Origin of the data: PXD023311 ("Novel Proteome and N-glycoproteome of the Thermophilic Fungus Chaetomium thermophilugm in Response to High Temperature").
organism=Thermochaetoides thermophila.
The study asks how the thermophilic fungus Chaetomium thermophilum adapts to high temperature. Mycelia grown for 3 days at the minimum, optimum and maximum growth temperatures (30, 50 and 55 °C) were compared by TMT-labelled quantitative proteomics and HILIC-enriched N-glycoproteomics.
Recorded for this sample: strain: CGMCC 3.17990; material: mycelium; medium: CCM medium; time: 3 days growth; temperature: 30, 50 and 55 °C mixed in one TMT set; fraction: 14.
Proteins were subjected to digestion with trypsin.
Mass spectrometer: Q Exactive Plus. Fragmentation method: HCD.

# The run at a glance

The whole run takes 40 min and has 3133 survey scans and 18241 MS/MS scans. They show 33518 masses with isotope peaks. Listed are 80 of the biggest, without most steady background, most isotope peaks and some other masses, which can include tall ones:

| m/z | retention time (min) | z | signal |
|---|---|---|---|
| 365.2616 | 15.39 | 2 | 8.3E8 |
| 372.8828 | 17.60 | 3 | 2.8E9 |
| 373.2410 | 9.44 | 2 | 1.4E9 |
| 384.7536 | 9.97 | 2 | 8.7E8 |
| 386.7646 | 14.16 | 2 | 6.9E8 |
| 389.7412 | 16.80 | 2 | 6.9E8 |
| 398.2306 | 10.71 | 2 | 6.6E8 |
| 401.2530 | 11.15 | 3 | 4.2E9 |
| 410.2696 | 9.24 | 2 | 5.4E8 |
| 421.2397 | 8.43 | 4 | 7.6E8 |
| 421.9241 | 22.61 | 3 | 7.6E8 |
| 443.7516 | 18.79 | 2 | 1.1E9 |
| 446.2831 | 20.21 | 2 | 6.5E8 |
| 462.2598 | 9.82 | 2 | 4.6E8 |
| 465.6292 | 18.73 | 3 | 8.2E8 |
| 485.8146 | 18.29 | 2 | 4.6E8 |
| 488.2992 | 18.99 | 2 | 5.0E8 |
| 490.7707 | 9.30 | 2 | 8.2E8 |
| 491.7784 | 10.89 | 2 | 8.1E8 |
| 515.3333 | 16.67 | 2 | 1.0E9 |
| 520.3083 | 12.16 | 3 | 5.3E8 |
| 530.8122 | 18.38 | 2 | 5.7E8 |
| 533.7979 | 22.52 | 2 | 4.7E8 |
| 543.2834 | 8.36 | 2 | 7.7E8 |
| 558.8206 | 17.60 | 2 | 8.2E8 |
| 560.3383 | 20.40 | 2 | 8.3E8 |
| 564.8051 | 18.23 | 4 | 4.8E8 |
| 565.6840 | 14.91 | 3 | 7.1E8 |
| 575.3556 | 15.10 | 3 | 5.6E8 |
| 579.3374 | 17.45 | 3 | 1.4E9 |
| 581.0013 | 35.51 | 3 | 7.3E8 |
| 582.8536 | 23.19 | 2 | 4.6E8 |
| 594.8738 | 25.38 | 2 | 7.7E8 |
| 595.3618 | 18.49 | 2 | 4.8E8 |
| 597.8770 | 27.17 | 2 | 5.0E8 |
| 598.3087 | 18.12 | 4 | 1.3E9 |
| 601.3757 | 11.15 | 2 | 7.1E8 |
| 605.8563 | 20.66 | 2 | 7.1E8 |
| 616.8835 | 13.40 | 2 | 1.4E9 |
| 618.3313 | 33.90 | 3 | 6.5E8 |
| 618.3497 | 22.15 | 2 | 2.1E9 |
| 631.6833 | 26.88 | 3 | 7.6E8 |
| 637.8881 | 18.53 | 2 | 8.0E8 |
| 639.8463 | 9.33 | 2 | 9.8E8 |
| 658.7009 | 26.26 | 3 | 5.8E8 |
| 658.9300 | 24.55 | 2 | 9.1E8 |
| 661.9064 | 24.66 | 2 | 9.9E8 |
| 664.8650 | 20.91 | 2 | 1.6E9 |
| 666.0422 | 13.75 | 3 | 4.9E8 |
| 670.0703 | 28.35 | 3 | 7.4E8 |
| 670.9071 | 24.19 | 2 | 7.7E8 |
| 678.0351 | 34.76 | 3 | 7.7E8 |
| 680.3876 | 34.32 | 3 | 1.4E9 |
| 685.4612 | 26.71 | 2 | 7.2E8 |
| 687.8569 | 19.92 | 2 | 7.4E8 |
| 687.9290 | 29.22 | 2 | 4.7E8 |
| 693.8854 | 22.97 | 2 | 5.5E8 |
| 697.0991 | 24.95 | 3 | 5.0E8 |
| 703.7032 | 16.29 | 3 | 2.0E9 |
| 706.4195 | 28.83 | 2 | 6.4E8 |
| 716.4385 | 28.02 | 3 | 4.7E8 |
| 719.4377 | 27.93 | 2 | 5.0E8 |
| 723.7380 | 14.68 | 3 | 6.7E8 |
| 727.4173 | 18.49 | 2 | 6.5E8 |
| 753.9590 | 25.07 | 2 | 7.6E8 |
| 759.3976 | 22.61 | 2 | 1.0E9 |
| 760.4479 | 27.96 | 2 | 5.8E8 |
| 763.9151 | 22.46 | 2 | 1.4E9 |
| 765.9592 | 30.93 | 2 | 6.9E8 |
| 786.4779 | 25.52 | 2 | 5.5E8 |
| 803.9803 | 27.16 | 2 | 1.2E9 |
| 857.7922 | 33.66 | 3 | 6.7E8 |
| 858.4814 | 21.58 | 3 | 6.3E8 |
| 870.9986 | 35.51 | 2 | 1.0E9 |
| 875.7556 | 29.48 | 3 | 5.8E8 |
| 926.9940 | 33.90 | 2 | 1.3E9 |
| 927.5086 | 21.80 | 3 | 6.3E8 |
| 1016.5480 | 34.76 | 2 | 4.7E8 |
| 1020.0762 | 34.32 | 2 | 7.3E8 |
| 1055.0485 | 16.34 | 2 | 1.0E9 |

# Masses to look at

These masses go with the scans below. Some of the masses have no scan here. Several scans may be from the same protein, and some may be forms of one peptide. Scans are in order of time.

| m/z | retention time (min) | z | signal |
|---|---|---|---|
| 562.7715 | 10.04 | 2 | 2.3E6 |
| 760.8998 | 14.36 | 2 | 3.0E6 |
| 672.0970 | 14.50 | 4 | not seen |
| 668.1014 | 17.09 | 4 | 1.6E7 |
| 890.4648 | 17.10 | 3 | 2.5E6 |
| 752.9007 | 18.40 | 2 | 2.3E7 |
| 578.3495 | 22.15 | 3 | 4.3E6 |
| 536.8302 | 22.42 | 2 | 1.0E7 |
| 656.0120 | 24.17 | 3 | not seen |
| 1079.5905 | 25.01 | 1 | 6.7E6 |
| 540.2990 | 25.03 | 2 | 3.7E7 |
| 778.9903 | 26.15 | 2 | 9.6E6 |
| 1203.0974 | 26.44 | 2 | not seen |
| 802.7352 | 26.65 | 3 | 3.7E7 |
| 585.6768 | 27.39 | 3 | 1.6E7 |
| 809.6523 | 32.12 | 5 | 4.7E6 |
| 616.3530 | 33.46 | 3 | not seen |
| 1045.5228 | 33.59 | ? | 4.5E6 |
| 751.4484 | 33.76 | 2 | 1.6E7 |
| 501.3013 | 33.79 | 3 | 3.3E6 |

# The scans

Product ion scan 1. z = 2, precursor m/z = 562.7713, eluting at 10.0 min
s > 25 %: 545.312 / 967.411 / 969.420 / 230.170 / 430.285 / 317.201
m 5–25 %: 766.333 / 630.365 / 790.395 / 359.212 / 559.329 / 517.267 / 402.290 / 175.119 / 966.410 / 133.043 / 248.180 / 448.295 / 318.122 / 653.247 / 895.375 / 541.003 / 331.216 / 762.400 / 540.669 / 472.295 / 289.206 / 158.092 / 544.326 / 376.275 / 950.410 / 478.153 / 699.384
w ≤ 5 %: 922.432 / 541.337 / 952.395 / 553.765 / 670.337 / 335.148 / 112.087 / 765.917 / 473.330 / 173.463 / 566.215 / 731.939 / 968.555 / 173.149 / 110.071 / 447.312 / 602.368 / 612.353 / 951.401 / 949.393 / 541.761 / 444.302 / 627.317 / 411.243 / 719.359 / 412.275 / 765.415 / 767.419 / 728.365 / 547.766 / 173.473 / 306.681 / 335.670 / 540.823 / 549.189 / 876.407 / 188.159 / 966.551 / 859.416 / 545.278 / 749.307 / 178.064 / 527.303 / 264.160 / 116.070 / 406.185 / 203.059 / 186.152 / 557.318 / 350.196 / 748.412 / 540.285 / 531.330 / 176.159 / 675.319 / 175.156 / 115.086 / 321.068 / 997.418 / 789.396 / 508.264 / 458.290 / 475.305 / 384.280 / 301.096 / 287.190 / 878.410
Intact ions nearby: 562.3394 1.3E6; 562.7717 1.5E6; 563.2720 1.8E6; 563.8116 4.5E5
Best candidate: (tmt)-ELSAC(cam)C(cam)R (prob. 99%)
Annotated peaks: 230.170 tag ion, 766.333 y6, 630.365 b4, 790.395 b5, 359.212 b1, 559.329 b3, 175.119 y1, 133.043 C(cam) immonium, 318.122 y2-NH3, 653.247 y5, 331.216 a1, 762.400 a5, 472.295 b2, 158.092 y1-NH3, 478.153 y3-NH3, 553.765 prec-H2O^2+, 335.148 y2, 112.087 R-NH3 immonium, 566.215 y4, 602.368 a4, 612.353 b4-H2O, 444.302 a2, 549.189 y4-NH3, 749.307 y6-NH3, 531.330 a3

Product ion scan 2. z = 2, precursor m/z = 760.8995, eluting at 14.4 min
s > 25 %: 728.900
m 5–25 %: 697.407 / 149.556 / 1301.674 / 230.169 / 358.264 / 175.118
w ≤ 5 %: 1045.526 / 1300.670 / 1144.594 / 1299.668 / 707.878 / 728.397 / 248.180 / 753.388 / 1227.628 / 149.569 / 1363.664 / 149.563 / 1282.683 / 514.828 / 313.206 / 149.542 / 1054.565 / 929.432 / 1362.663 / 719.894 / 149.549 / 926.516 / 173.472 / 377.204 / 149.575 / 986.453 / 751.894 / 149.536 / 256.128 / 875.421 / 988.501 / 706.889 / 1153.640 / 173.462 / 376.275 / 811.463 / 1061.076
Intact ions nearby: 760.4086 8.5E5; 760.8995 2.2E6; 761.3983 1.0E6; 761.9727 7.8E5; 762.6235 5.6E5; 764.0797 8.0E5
Best candidate: (tmt)-M(ox)VGLDTQQVER (prob. 90%)
Annotated peaks: 728.900 prec-CH4SO^2+, 697.407 b5-CH4SO, 230.169 tag ion, 175.118 y1, 1045.526 y9, 1144.594 y10, 1282.683 b10-CH4SO, 1054.565 b8-CH4SO, 926.516 b7-CH4SO, 377.204 b1, 751.894 prec-H2O^2+, 875.421 y7, 988.501 y8, 1153.640 b9-CH4SO

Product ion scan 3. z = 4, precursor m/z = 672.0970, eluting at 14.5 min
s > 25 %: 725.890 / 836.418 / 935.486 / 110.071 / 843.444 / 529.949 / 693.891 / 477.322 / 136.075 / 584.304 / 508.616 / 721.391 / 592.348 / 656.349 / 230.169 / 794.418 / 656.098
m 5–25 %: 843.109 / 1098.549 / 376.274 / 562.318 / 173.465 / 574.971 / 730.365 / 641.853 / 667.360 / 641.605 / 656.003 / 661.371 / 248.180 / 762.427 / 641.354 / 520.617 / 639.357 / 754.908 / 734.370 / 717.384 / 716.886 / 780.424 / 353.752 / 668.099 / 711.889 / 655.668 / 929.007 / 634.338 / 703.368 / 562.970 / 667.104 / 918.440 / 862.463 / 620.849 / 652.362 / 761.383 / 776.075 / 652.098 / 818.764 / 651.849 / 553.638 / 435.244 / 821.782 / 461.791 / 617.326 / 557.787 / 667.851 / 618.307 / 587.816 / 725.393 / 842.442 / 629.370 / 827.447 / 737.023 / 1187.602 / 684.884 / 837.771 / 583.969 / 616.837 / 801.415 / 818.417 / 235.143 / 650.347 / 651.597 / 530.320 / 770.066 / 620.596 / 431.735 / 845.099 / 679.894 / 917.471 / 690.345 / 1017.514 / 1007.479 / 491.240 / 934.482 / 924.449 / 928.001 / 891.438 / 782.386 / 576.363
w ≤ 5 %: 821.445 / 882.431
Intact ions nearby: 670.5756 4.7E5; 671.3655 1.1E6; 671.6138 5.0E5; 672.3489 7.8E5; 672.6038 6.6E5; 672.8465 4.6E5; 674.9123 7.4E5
Best candidate: (tmt)-K(tmt)FM(ox)QNPTEHYVDEDTK(tmt) (prob. 99%)
Annotated peaks: 725.890 b8^2+, 836.418 y5, 935.486 y6, 110.071 H immonium, 529.949 b9^3+, 477.322 y2, 136.075 Y immonium, 584.304 b10^3+, 721.391 y4, 592.348 y3, 656.349 prec-CH4SO^4+ isotope, 230.169 tag ion, 794.418 b9^2+, 656.098 prec-CH4SO^4+, 1098.549 y7, 376.274 y1, 562.318 b5^2+, 656.003 b12^3+ isotope, 661.371 b7^2+, 717.384 b8-NH3^2+, 716.886 b8-H2O^2+, 655.668 b12^3+, 652.362 b7-H2O^2+, 617.326 b11^3+, 618.307 y8^2+, 737.023 b14^3+, 917.471 y6-H2O

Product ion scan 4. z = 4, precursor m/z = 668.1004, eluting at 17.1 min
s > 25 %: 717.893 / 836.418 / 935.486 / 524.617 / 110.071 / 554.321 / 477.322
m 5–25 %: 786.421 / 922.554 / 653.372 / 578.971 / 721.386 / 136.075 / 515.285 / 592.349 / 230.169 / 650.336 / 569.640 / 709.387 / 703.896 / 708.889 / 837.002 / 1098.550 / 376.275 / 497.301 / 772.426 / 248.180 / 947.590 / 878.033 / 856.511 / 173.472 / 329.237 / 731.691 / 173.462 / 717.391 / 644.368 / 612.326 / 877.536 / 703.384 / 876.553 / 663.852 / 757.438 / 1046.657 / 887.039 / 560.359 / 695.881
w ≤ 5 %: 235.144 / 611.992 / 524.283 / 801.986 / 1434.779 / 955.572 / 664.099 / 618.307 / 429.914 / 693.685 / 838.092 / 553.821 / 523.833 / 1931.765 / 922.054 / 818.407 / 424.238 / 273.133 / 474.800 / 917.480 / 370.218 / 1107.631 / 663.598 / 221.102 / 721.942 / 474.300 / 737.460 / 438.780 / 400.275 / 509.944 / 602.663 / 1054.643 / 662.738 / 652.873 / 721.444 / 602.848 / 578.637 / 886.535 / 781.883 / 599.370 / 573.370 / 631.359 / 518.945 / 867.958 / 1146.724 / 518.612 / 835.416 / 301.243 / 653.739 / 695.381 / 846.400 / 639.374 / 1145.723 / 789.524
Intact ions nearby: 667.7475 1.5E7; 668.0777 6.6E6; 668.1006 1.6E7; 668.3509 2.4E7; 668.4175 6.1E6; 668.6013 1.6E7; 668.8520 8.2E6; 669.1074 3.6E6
Compared with scan 3, the neutral mass is about 15.99 Da lighter. Recurring here: scan 3's y1, y2, y3, y4, y5, y6, y7 and y8^2+. Shifted by that mass, divided by the ion's charge: scan 3's b5^2+ to 554.321, b7^2+ to 653.372, b8^2+ to 717.893, b9^2+ to 786.421, b9^3+ to 524.617.
Best candidate: (tmt)-K(tmt)FMQNPTEHYVDEDTK(tmt) (prob. 99%)
Annotated peaks: 717.893 b8^2+, 836.418 y5, 935.486 y6, 524.617 b9^3+, 110.071 H immonium, 554.321 b5^2+, 477.322 y2, 786.421 b9^2+, 653.372 b7^2+, 578.971 b10^3+, 721.386 y4, 136.075 Y immonium, 592.349 y3, 230.169 tag ion, 650.336 b12^3+, 709.387 b8-H2O^2+ isotope, 708.889 b8-H2O^2+, 1098.550 y7, 376.275 y1, 497.301 b4^2+, 731.691 b14^3+, 644.368 b7-H2O^2+, 612.326 b11^3+ isotope, 703.384 y4-H2O, 663.852 prec-H2O^4+ isotope, 611.992 b11^3+, 1434.779 b8, 664.099 prec-H2O^4+ 2nd isotope, 618.307 y8^2+, 818.407 y5-H2O, 917.480 b11^2+, 1107.631 b5, 663.598 prec-H2O^4+, 602.848 b6^2+, 781.883 y11^2+, 867.958 b10^2+

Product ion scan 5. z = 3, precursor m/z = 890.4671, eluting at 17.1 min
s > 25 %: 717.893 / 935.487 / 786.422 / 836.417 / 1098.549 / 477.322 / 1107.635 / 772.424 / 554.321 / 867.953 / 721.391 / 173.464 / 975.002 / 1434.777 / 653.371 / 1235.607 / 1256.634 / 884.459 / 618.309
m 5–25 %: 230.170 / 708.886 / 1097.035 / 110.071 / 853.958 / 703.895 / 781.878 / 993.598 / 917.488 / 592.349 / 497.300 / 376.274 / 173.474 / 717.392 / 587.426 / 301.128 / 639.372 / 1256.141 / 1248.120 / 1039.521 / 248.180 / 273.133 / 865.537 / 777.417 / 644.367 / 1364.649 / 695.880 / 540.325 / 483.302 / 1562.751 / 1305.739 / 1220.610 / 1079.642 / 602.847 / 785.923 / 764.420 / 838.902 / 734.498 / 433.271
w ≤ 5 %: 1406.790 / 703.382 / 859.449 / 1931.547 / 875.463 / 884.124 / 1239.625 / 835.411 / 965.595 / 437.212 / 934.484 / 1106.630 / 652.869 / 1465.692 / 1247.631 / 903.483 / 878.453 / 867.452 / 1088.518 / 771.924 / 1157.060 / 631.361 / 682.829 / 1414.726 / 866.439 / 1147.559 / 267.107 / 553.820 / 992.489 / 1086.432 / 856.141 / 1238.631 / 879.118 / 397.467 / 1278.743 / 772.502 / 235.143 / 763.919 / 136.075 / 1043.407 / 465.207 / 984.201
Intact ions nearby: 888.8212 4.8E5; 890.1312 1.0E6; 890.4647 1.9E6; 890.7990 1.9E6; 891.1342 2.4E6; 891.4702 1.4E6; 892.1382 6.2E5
Same neutral mass as scan 4, at another charge and at about the same time. The peaks in common include scan 4's y2, y3, y4, y5, y6, y7, y8^2+ and y11^2+.
Best candidate: (tmt)-K(tmt)FMQNPTEHYVDEDTK(tmt) (prob. 99%)
Annotated peaks: 717.893 b8^2+, 935.487 y6, 786.422 b9^2+, 836.417 y5, 1098.549 y7, 477.322 y2, 1107.635 b5, 554.321 b5^2+, 867.953 b10^2+, 721.391 y4, 975.002 b12^2+, 1434.777 b8, 653.371 b7^2+, 1235.607 y8, 884.459 prec-H2O^3+, 618.309 y8^2+, 230.170 tag ion, 708.886 b8-H2O^2+, 1097.035 b14^2+, 110.071 H immonium, 781.878 y11^2+, 993.598 b4, 917.488 b11^2+, 592.349 y3, 497.300 b4^2+, 376.274 y1, 587.426 b1, 301.128 internal HY, 1039.521 b13^2+, 273.133 internal HY-CO, 865.537 b3, 777.417 b9-H2O^2+, 644.367 b7-H2O^2+, 1364.649 y9, 1562.751 y11, 1305.739 b7, 1079.642 a5, 602.847 b6^2+, 838.902 y12^2+, 734.498 b2, 433.271 b3^2+, 1406.790 a8, 703.382 y4-H2O, 965.595 a4, 1465.692 y10, 1088.518 b14-NH3^2+, 682.829 y9^2+, 1147.559 b15^2+, 267.107 internal EH, 136.075 Y immonium, 465.207 internal PTEH

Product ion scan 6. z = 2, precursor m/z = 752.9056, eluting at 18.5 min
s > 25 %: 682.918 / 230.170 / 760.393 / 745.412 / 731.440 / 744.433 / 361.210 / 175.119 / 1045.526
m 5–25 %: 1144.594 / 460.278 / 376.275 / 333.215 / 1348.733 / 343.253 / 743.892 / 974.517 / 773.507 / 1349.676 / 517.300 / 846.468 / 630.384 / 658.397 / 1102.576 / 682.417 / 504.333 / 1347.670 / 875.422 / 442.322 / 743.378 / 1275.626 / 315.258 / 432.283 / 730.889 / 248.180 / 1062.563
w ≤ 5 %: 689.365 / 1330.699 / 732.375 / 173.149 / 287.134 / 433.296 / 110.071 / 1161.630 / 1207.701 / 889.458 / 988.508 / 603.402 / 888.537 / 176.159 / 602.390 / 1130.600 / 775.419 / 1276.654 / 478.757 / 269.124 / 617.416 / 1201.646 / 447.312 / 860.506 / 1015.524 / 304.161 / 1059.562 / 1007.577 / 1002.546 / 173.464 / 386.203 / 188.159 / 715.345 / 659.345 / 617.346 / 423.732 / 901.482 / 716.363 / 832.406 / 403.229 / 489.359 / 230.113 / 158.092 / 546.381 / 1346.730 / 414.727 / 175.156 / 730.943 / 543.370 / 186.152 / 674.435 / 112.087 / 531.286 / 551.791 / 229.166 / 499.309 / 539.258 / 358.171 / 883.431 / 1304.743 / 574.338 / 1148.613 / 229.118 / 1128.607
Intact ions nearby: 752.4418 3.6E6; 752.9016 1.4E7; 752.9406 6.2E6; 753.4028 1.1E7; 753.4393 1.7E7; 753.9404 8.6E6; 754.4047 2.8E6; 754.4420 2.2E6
Against scan 2, this peptide measures about 15.99 Da lighter. Shared peaks include scan 2's y1, y7, y8, y9 and y10. Moved by the same mass: that scan's b1 to 361.210.
Best candidate: (tmt)-MVGLDTQQVER (prob. 90%)
Annotated peaks: 230.170 tag ion, 760.393 y6, 745.412 b5, 361.210 b1, 175.119 y1, 1045.526 y9, 1144.594 y10, 460.278 b2, 333.215 a1, 743.892 prec-H2O^2+, 974.517 b7, 517.300 b3, 630.384 b4, 1102.576 b8, 875.422 y7, 432.283 a2, 287.134 y2-NH3, 988.508 y8, 602.390 a4, 1201.646 b9, 304.161 y2, 386.203 y3-NH3, 659.345 y5, 403.229 y3, 230.113 internal TQ, 158.092 y1-NH3, 112.087 R-NH3 immonium, 531.286 y4, 358.171 internal TQQ, 229.118 internal LD

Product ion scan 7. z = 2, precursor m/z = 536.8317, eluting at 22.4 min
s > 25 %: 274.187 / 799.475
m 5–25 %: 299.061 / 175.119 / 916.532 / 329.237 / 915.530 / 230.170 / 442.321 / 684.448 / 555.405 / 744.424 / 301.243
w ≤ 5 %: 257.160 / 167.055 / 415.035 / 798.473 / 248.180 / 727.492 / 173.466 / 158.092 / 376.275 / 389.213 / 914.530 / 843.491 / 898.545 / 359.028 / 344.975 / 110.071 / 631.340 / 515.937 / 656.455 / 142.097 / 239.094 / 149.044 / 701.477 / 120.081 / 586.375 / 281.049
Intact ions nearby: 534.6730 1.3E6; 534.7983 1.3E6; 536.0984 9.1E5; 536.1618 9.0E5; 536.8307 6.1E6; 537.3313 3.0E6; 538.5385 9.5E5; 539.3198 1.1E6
Best candidate: (tmt)-VLLEDVR (prob. 99%)
Annotated peaks: 274.187 y2, 799.475 b5, 175.119 y1, 329.237 b1, 230.170 tag ion, 442.321 b2, 684.448 b4, 555.405 b3, 744.424 y6, 301.243 a1, 257.160 y2-NH3, 158.092 y1-NH3, 389.213 y3, 898.545 b6, 631.340 y5, 656.455 a4

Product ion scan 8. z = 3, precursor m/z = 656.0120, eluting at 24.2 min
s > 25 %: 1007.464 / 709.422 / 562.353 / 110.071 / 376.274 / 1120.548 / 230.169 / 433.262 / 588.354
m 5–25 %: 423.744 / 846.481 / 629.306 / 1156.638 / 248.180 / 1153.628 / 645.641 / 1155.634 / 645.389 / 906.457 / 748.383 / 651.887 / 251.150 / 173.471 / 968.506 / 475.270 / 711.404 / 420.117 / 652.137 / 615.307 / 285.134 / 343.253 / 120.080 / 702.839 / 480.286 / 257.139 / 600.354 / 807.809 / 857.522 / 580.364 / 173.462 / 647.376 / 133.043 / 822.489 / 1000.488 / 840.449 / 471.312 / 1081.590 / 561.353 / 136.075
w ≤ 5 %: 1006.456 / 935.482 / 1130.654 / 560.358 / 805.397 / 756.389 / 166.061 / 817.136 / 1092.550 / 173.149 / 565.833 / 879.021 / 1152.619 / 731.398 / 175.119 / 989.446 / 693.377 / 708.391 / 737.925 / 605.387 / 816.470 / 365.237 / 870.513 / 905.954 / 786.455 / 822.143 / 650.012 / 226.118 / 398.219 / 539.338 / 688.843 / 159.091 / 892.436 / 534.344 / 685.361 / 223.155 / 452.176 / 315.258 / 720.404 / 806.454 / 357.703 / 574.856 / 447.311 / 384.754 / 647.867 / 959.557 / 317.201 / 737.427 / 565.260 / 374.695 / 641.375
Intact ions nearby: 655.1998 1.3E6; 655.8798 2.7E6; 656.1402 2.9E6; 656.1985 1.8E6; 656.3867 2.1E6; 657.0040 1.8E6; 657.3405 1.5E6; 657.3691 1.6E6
Best candidate: (tmt)-STGIC(cam)GSDIHFWK(tmt) (prob. 99%)
Annotated peaks: 1007.464 b8, 709.422 y3, 562.353 y2, 110.071 H immonium, 376.274 y1, 1120.548 b9, 230.169 tag ion, 588.354 b4, 423.744 y4^2+, 846.481 y4, 629.306 b10^2+, 748.383 b5, 251.150 internal IH, 475.270 b3, 420.117 internal C(cam)GSD, 285.134 internal HF, 120.080 F immonium, 702.839 b11^2+, 480.286 y5^2+, 257.139 internal HF-CO, 133.043 C(cam) immonium, 560.358 a4, 1092.550 a9, 989.446 b8-H2O, 650.012 prec-H2O^3+, 398.219 internal IHF, 159.091 W immonium, 892.436 b7, 223.155 internal IH-CO, 959.557 y5, 317.201 b1

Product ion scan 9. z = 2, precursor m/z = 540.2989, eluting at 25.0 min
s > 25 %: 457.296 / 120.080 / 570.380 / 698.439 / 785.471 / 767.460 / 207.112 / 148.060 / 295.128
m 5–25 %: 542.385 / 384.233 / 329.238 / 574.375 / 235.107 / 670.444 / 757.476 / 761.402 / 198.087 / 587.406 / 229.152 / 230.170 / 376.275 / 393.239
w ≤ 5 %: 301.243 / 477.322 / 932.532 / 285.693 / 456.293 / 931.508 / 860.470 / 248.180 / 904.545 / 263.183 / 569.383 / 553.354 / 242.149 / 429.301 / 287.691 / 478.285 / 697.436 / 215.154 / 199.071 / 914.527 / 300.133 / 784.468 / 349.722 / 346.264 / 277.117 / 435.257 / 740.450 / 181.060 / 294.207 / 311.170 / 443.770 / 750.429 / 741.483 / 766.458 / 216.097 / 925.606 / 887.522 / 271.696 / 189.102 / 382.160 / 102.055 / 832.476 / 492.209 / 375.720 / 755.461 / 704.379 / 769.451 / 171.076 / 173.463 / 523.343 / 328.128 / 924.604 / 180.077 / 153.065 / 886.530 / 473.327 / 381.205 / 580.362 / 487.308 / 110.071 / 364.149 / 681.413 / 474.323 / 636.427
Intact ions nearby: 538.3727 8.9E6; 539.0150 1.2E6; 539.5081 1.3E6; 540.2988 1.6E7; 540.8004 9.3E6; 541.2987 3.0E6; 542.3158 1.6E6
Best candidate: (tmt)-VQIQSFE (prob. 99%)
Annotated peaks: 457.296 b2, 120.080 F immonium, 570.380 b3, 698.439 b4, 785.471 b5, 767.460 b5-H2O, 207.112 internal SF-CO, 148.060 y1, 295.128 y2, 542.385 a3, 329.238 b1, 235.107 internal SF, 670.444 a4, 757.476 a5, 198.087 internal QS-H2O, 230.170 tag ion, 301.243 a1, 932.532 b6, 904.545 a6, 553.354 b3-NH3, 242.149 internal QI, 429.301 a2, 914.527 b6-H2O, 277.117 y2-H2O, 216.097 internal QS, 382.160 y3, 102.055 E immonium, 492.209 y4-H2O, 364.149 y3-H2O, 681.413 b4-NH3

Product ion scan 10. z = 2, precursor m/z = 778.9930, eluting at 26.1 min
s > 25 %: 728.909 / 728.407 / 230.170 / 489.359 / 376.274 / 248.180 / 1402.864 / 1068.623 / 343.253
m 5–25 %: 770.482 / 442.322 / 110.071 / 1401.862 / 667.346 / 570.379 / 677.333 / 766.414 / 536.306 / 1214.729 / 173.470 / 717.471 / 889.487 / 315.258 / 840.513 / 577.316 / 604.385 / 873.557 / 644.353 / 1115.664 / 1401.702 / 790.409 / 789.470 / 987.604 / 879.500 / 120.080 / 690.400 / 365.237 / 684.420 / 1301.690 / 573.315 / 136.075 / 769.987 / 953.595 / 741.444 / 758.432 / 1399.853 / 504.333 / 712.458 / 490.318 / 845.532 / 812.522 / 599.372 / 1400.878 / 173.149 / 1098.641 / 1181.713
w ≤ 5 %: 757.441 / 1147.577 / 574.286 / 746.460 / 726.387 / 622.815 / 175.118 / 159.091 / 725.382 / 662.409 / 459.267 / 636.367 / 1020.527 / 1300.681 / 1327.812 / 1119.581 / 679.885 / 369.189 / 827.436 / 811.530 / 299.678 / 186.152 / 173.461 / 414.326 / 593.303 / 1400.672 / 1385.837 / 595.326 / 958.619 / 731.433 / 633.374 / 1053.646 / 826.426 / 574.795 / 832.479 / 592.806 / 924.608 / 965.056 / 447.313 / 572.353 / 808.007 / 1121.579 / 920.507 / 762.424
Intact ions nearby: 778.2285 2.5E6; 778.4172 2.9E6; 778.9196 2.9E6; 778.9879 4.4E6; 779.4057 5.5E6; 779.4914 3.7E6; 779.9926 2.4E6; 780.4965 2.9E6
Best candidate: (tmt)-LVQNGVIDLK(tmt) (prob. 99%)
Annotated peaks: 230.170 tag ion, 489.359 y2, 376.274 y1, 1068.623 b8, 343.253 b1, 770.482 prec-NH3^2+, 442.322 b2, 570.379 b3, 1214.729 y9, 717.471 y4, 315.258 a1, 840.513 b6, 604.385 y3, 873.557 y6, 1115.664 y8, 987.604 y7, 684.420 b4, 769.987 prec-H2O^2+, 953.595 b7, 741.444 b5, 812.522 a6, 1098.641 y8-NH3, 1181.713 b9, 414.326 a2

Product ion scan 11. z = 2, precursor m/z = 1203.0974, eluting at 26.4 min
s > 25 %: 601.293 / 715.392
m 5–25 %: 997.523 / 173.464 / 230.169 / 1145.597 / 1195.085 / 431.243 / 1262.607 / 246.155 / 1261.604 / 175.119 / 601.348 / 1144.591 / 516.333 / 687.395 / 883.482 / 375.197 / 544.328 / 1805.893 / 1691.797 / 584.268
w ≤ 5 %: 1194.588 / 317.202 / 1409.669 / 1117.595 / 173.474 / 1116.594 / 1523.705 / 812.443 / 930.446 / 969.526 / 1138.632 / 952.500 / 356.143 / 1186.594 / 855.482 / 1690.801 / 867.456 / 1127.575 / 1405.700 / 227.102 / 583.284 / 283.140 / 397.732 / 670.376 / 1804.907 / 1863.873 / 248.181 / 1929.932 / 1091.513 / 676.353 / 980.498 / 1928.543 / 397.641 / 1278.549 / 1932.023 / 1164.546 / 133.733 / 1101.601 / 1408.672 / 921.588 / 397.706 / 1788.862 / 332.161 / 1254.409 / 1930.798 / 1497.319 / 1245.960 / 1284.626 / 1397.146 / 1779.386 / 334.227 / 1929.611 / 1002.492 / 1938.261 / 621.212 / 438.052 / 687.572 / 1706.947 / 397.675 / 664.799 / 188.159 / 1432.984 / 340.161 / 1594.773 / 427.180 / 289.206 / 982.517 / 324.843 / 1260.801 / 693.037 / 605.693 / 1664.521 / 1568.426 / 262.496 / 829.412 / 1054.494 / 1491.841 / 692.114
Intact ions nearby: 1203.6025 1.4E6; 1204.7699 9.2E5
Best candidate: (tmt)-SNLGNPANFPYATIDPEEAR (prob. 99%)
Annotated peaks: 601.293 y5, 715.392 b5, 997.523 b8, 230.169 tag ion, 1145.597 b9 isotope, 1195.085 prec-NH3^2+ isotope, 431.243 b2, 1262.607 y11 isotope, 246.155 y2, 1261.604 y11, 175.119 y1, 601.348 b4, 1144.591 b9, 516.333 a3, 687.395 a5, 883.482 b7, 375.197 y3, 544.328 b3, 584.268 y5-NH3, 1194.588 prec-NH3^2+, 317.202 b1, 1117.595 a9 isotope, 1116.594 a9, 812.443 b6, 930.446 y8, 969.526 a8, 356.143 internal PEE, 855.482 a7, 1690.801 y15, 1127.575 b9-NH3, 227.102 internal PE, 583.284 y5-H2O, 283.140 internal NPA, 1804.907 b15, 980.498 b8-NH3, 1164.546 y10, 1408.672 y12, 332.161 internal PYA, 340.161 internal GNPA, 427.180 internal PEEA, 289.206 a1

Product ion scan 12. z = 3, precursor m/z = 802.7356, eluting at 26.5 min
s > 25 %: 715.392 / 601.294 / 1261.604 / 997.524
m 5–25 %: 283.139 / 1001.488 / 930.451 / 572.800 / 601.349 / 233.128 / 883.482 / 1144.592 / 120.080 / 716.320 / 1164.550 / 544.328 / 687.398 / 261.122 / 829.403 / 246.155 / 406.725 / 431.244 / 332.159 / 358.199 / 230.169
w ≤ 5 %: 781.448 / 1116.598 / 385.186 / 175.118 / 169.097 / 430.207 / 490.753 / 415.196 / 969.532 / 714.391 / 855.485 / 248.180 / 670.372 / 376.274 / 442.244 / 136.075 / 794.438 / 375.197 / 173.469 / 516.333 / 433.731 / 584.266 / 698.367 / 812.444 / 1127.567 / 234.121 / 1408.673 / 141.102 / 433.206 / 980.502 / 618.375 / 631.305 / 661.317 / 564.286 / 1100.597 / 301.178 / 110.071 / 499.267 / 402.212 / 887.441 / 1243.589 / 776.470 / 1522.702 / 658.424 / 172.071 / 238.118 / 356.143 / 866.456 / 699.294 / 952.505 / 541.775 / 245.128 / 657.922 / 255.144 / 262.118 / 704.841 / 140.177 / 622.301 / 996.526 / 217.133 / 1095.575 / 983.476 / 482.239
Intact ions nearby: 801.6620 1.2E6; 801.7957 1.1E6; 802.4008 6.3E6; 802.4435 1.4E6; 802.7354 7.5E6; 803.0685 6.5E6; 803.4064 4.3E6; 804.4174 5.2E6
Best candidate: (tmt)-SNLGNPANFPYATIDPEEAR as its M+1 isotope (prob. 99%)
Annotated peaks: 715.392 b5, 601.294 y5, 1261.604 y11, 997.524 b8, 283.139 internal NPA, 1001.488 y9, 930.451 y8, 601.349 b4, 233.128 internal PY-CO, 883.482 b7, 1144.592 b9, 120.080 F immonium, 716.320 y6, 1164.550 y10, 544.328 b3, 687.398 a5, 261.122 internal PY, 829.403 y7, 246.155 y2, 431.244 b2, 332.159 internal PYA, 230.169 tag ion, 1116.598 a9, 175.118 y1, 169.097 internal PA, 430.207 internal PANF, 969.532 a8, 855.485 a7, 136.075 Y immonium, 794.438 b6-H2O, 375.197 y3, 516.333 a3, 584.266 y5-NH3, 698.367 b5-NH3, 812.444 b6, 1127.567 b9-NH3, 234.121 internal NF-CO, 1408.673 y12, 141.102 internal PA-CO, 433.206 internal PYAT, 980.502 b8-NH3, 631.305 y11^2+, 661.317 internal PYATID, 1243.589 y11-H2O, 1522.702 y13, 172.071 internal GN, 356.143 internal PEE, 866.456 b7-NH3, 699.294 y6-NH3, 245.128 internal FP, 262.118 internal NF, 704.841 y12^2+, 622.301 y11-H2O^2+, 217.133 internal FP-CO, 983.476 y9-H2O

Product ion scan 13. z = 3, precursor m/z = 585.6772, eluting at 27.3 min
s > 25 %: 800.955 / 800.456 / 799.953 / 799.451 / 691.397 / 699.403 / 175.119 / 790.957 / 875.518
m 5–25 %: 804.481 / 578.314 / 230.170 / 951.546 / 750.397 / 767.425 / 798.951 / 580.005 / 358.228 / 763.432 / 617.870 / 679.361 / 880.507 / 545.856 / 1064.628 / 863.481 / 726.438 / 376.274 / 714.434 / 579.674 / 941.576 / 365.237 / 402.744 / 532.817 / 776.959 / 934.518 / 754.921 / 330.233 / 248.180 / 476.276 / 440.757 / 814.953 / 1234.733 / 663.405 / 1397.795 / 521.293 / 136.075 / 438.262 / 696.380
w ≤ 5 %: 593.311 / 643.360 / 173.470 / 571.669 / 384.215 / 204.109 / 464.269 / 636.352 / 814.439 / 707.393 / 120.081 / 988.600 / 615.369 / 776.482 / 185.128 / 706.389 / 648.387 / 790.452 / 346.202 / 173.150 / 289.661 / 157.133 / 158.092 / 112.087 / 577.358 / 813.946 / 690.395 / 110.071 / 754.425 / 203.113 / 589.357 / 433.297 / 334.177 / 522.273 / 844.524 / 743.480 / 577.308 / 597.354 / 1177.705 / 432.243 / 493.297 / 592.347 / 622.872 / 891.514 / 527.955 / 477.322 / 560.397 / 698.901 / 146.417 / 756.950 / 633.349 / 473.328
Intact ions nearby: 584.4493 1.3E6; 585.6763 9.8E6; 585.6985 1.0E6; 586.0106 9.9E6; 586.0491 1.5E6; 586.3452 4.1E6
Best candidate: unidentified

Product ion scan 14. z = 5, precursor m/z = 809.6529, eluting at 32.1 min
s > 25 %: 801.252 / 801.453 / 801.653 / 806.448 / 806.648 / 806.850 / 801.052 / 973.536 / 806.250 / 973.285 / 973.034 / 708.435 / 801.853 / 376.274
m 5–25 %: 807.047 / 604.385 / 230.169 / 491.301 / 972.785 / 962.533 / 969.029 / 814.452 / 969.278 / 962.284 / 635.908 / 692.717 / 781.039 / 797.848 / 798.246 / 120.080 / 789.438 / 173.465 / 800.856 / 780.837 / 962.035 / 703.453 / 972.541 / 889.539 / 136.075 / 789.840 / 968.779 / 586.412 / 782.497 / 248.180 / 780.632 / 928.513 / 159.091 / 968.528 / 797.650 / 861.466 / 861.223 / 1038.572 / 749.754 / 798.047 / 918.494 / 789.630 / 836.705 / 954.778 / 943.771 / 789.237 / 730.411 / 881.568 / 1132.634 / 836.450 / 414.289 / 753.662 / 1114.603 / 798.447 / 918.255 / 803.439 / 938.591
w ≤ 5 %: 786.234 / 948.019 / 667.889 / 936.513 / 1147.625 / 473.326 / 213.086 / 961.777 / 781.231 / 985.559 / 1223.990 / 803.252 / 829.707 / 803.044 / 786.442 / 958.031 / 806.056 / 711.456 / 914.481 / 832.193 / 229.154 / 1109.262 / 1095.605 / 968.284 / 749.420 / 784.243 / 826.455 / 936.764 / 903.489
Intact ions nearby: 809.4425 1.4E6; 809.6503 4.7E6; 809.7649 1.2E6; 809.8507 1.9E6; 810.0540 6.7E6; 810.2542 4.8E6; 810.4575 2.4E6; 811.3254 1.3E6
Best candidate: unassigned

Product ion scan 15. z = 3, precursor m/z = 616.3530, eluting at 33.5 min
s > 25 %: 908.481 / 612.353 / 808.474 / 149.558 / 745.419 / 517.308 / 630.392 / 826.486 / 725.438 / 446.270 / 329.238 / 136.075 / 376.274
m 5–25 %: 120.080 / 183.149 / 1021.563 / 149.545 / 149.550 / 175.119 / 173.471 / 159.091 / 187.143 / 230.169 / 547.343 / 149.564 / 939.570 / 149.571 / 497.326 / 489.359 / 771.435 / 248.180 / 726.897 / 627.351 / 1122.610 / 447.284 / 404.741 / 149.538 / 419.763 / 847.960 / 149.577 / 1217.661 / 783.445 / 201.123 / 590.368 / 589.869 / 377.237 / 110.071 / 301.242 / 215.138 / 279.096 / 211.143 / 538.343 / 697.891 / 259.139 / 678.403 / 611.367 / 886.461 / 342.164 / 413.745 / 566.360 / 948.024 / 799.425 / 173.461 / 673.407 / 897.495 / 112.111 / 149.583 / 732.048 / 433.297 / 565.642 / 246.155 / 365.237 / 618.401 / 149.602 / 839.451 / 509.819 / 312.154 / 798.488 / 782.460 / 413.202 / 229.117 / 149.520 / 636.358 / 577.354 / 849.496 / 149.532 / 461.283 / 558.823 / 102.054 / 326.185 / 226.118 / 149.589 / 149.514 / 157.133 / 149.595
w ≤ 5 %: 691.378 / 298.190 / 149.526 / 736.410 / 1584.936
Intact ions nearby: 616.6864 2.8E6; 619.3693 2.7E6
Best candidate: (tmt)-VPAN(deam)LTIYDIAGLTR (prob. 99%)
Annotated peaks: 908.481 y8, 612.353 b4, 808.474 b6-H2O, 745.419 y7, 517.308 y5, 630.392 y6, 826.486 b6, 725.438 b5, 446.270 y4, 329.238 b1, 136.075 Y immonium, 1021.563 y9, 175.119 y1, 187.143 internal LT-CO, 230.169 tag ion, 939.570 b7, 497.326 b3, 1122.610 y10, 1217.661 b9, 201.123 internal N(deam)L-CO, 301.242 a1, 215.138 internal LT, 279.096 internal YD, 259.139 y2-NH3, 798.488 a6, 229.117 internal N(deam)L

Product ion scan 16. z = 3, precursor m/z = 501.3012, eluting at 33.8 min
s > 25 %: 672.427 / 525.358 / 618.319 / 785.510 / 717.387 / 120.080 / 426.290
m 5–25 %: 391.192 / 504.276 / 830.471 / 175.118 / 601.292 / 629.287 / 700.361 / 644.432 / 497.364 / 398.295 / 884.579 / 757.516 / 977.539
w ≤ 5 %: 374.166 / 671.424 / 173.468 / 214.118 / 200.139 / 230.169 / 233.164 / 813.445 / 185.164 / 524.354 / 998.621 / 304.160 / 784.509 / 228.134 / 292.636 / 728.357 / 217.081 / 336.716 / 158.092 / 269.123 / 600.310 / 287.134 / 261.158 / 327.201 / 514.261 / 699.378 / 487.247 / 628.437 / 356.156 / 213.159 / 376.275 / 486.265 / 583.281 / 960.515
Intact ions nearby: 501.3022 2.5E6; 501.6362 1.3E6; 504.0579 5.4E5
Best candidate: (tmt)-PVVFLVNLSER (prob. 99%)
Annotated peaks: 672.427 b4, 525.358 b3, 618.319 y5, 785.510 b5, 717.387 y6, 120.080 F immonium, 426.290 b2, 391.192 y3, 504.276 y4, 830.471 y7, 175.118 y1, 601.292 y5-NH3, 700.361 y6-NH3, 644.432 a4, 497.364 a3, 398.295 a2, 884.579 b6, 757.516 a5, 977.539 y8, 374.166 y3-NH3, 214.118 internal VN, 200.139 internal NL-CO, 230.169 tag ion, 233.164 internal FL-CO, 813.445 y7-NH3, 185.164 internal LV-CO, 998.621 b7, 304.160 y2, 228.134 internal NL, 217.081 internal SE, 158.092 y1-NH3, 600.310 y5-H2O, 287.134 y2-NH3, 261.158 internal FL, 327.201 internal LVN, 699.378 y6-H2O, 487.247 y4-NH3, 213.159 internal LV, 486.265 y4-H2O, 960.515 y8-NH3

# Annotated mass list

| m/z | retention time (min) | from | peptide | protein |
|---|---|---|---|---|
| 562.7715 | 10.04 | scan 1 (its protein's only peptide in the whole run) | (tmt)-ELSAC(cam)C(cam)R | Uncharacterized protein (G0S3U3) (rests on one peptide) |
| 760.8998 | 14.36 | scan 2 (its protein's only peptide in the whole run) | (tmt)-M(ox)VGLDTQQVER | PCI domain-containing protein (G0RY95) (rests on one peptide) |
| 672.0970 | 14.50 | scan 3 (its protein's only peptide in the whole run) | (tmt)-K(tmt)FM(ox)QNPTEHYVDEDTK(tmt) | ATP-dependent RNA helicase SUB2 (G0S189) (rests on one peptide) |
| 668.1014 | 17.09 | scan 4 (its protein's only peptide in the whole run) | (tmt)-K(tmt)FMQNPTEHYVDEDTK(tmt) | ATP-dependent RNA helicase SUB2 (G0S189) (rests on one peptide) |
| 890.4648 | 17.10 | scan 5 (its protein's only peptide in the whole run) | (tmt)-K(tmt)FMQNPTEHYVDEDTK(tmt) | ATP-dependent RNA helicase SUB2 (G0S189) (rests on one peptide) |
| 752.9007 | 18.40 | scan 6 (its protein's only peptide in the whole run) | (tmt)-MVGLDTQQVER | PCI domain-containing protein (G0RY95) (rests on one peptide) |
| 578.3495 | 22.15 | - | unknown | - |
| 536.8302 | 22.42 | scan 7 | (tmt)-VLLEDVR | Uncharacterized protein (G0S8P4) |
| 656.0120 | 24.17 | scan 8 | (tmt)-STGIC(cam)GSDIHFWK(tmt) | L-arabinitol 4-dehydrogenase (G0SCT3) |
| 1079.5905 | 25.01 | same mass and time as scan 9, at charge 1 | (tmt)-VQIQSFE | L-arabinitol 4-dehydrogenase (G0SCT3) |
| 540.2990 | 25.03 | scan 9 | (tmt)-VQIQSFE | L-arabinitol 4-dehydrogenase (G0SCT3) |
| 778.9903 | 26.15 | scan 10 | (tmt)-LVQNGVIDLK(tmt) | L-arabinitol 4-dehydrogenase (G0SCT3) |
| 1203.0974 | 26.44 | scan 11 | (tmt)-SNLGNPANFPYATIDPEEAR | Obg-like ATPase 1 (G0SDX2) |
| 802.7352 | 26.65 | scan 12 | (tmt)-SNLGNPANFPYATIDPEEAR as its M+1 isotope | Obg-like ATPase 1 (G0SDX2) |
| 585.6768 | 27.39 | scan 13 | unknown | - |
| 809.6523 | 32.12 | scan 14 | unknown | - |
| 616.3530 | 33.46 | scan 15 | (tmt)-VPAN(deam)LTIYDIAGLTR | Obg-like ATPase 1 (G0SDX2) |
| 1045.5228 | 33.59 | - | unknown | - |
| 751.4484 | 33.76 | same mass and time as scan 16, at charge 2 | (tmt)-PVVFLVNLSER | Obg-like ATPase 1 (G0SDX2) |
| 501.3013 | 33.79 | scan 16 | (tmt)-PVVFLVNLSER | Obg-like ATPase 1 (G0SDX2) |

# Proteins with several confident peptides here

- Scans 8, 9 and 10: 3 peptides of L-arabinitol 4-dehydrogenase (CTHT_0058340, G0SCT3, Chaetomium thermophilum). These scans cover residues 65-77, 337-346 and 375-381 of its 381 residues.
- Scans 11, 12, 15 and 16: 3 peptides of Obg-like ATPase 1 (CTHT_0053310, G0SDX2, Chaetomium thermophilum). These scans cover residues 181-200, 221-235 and 363-373 of its 594 residues.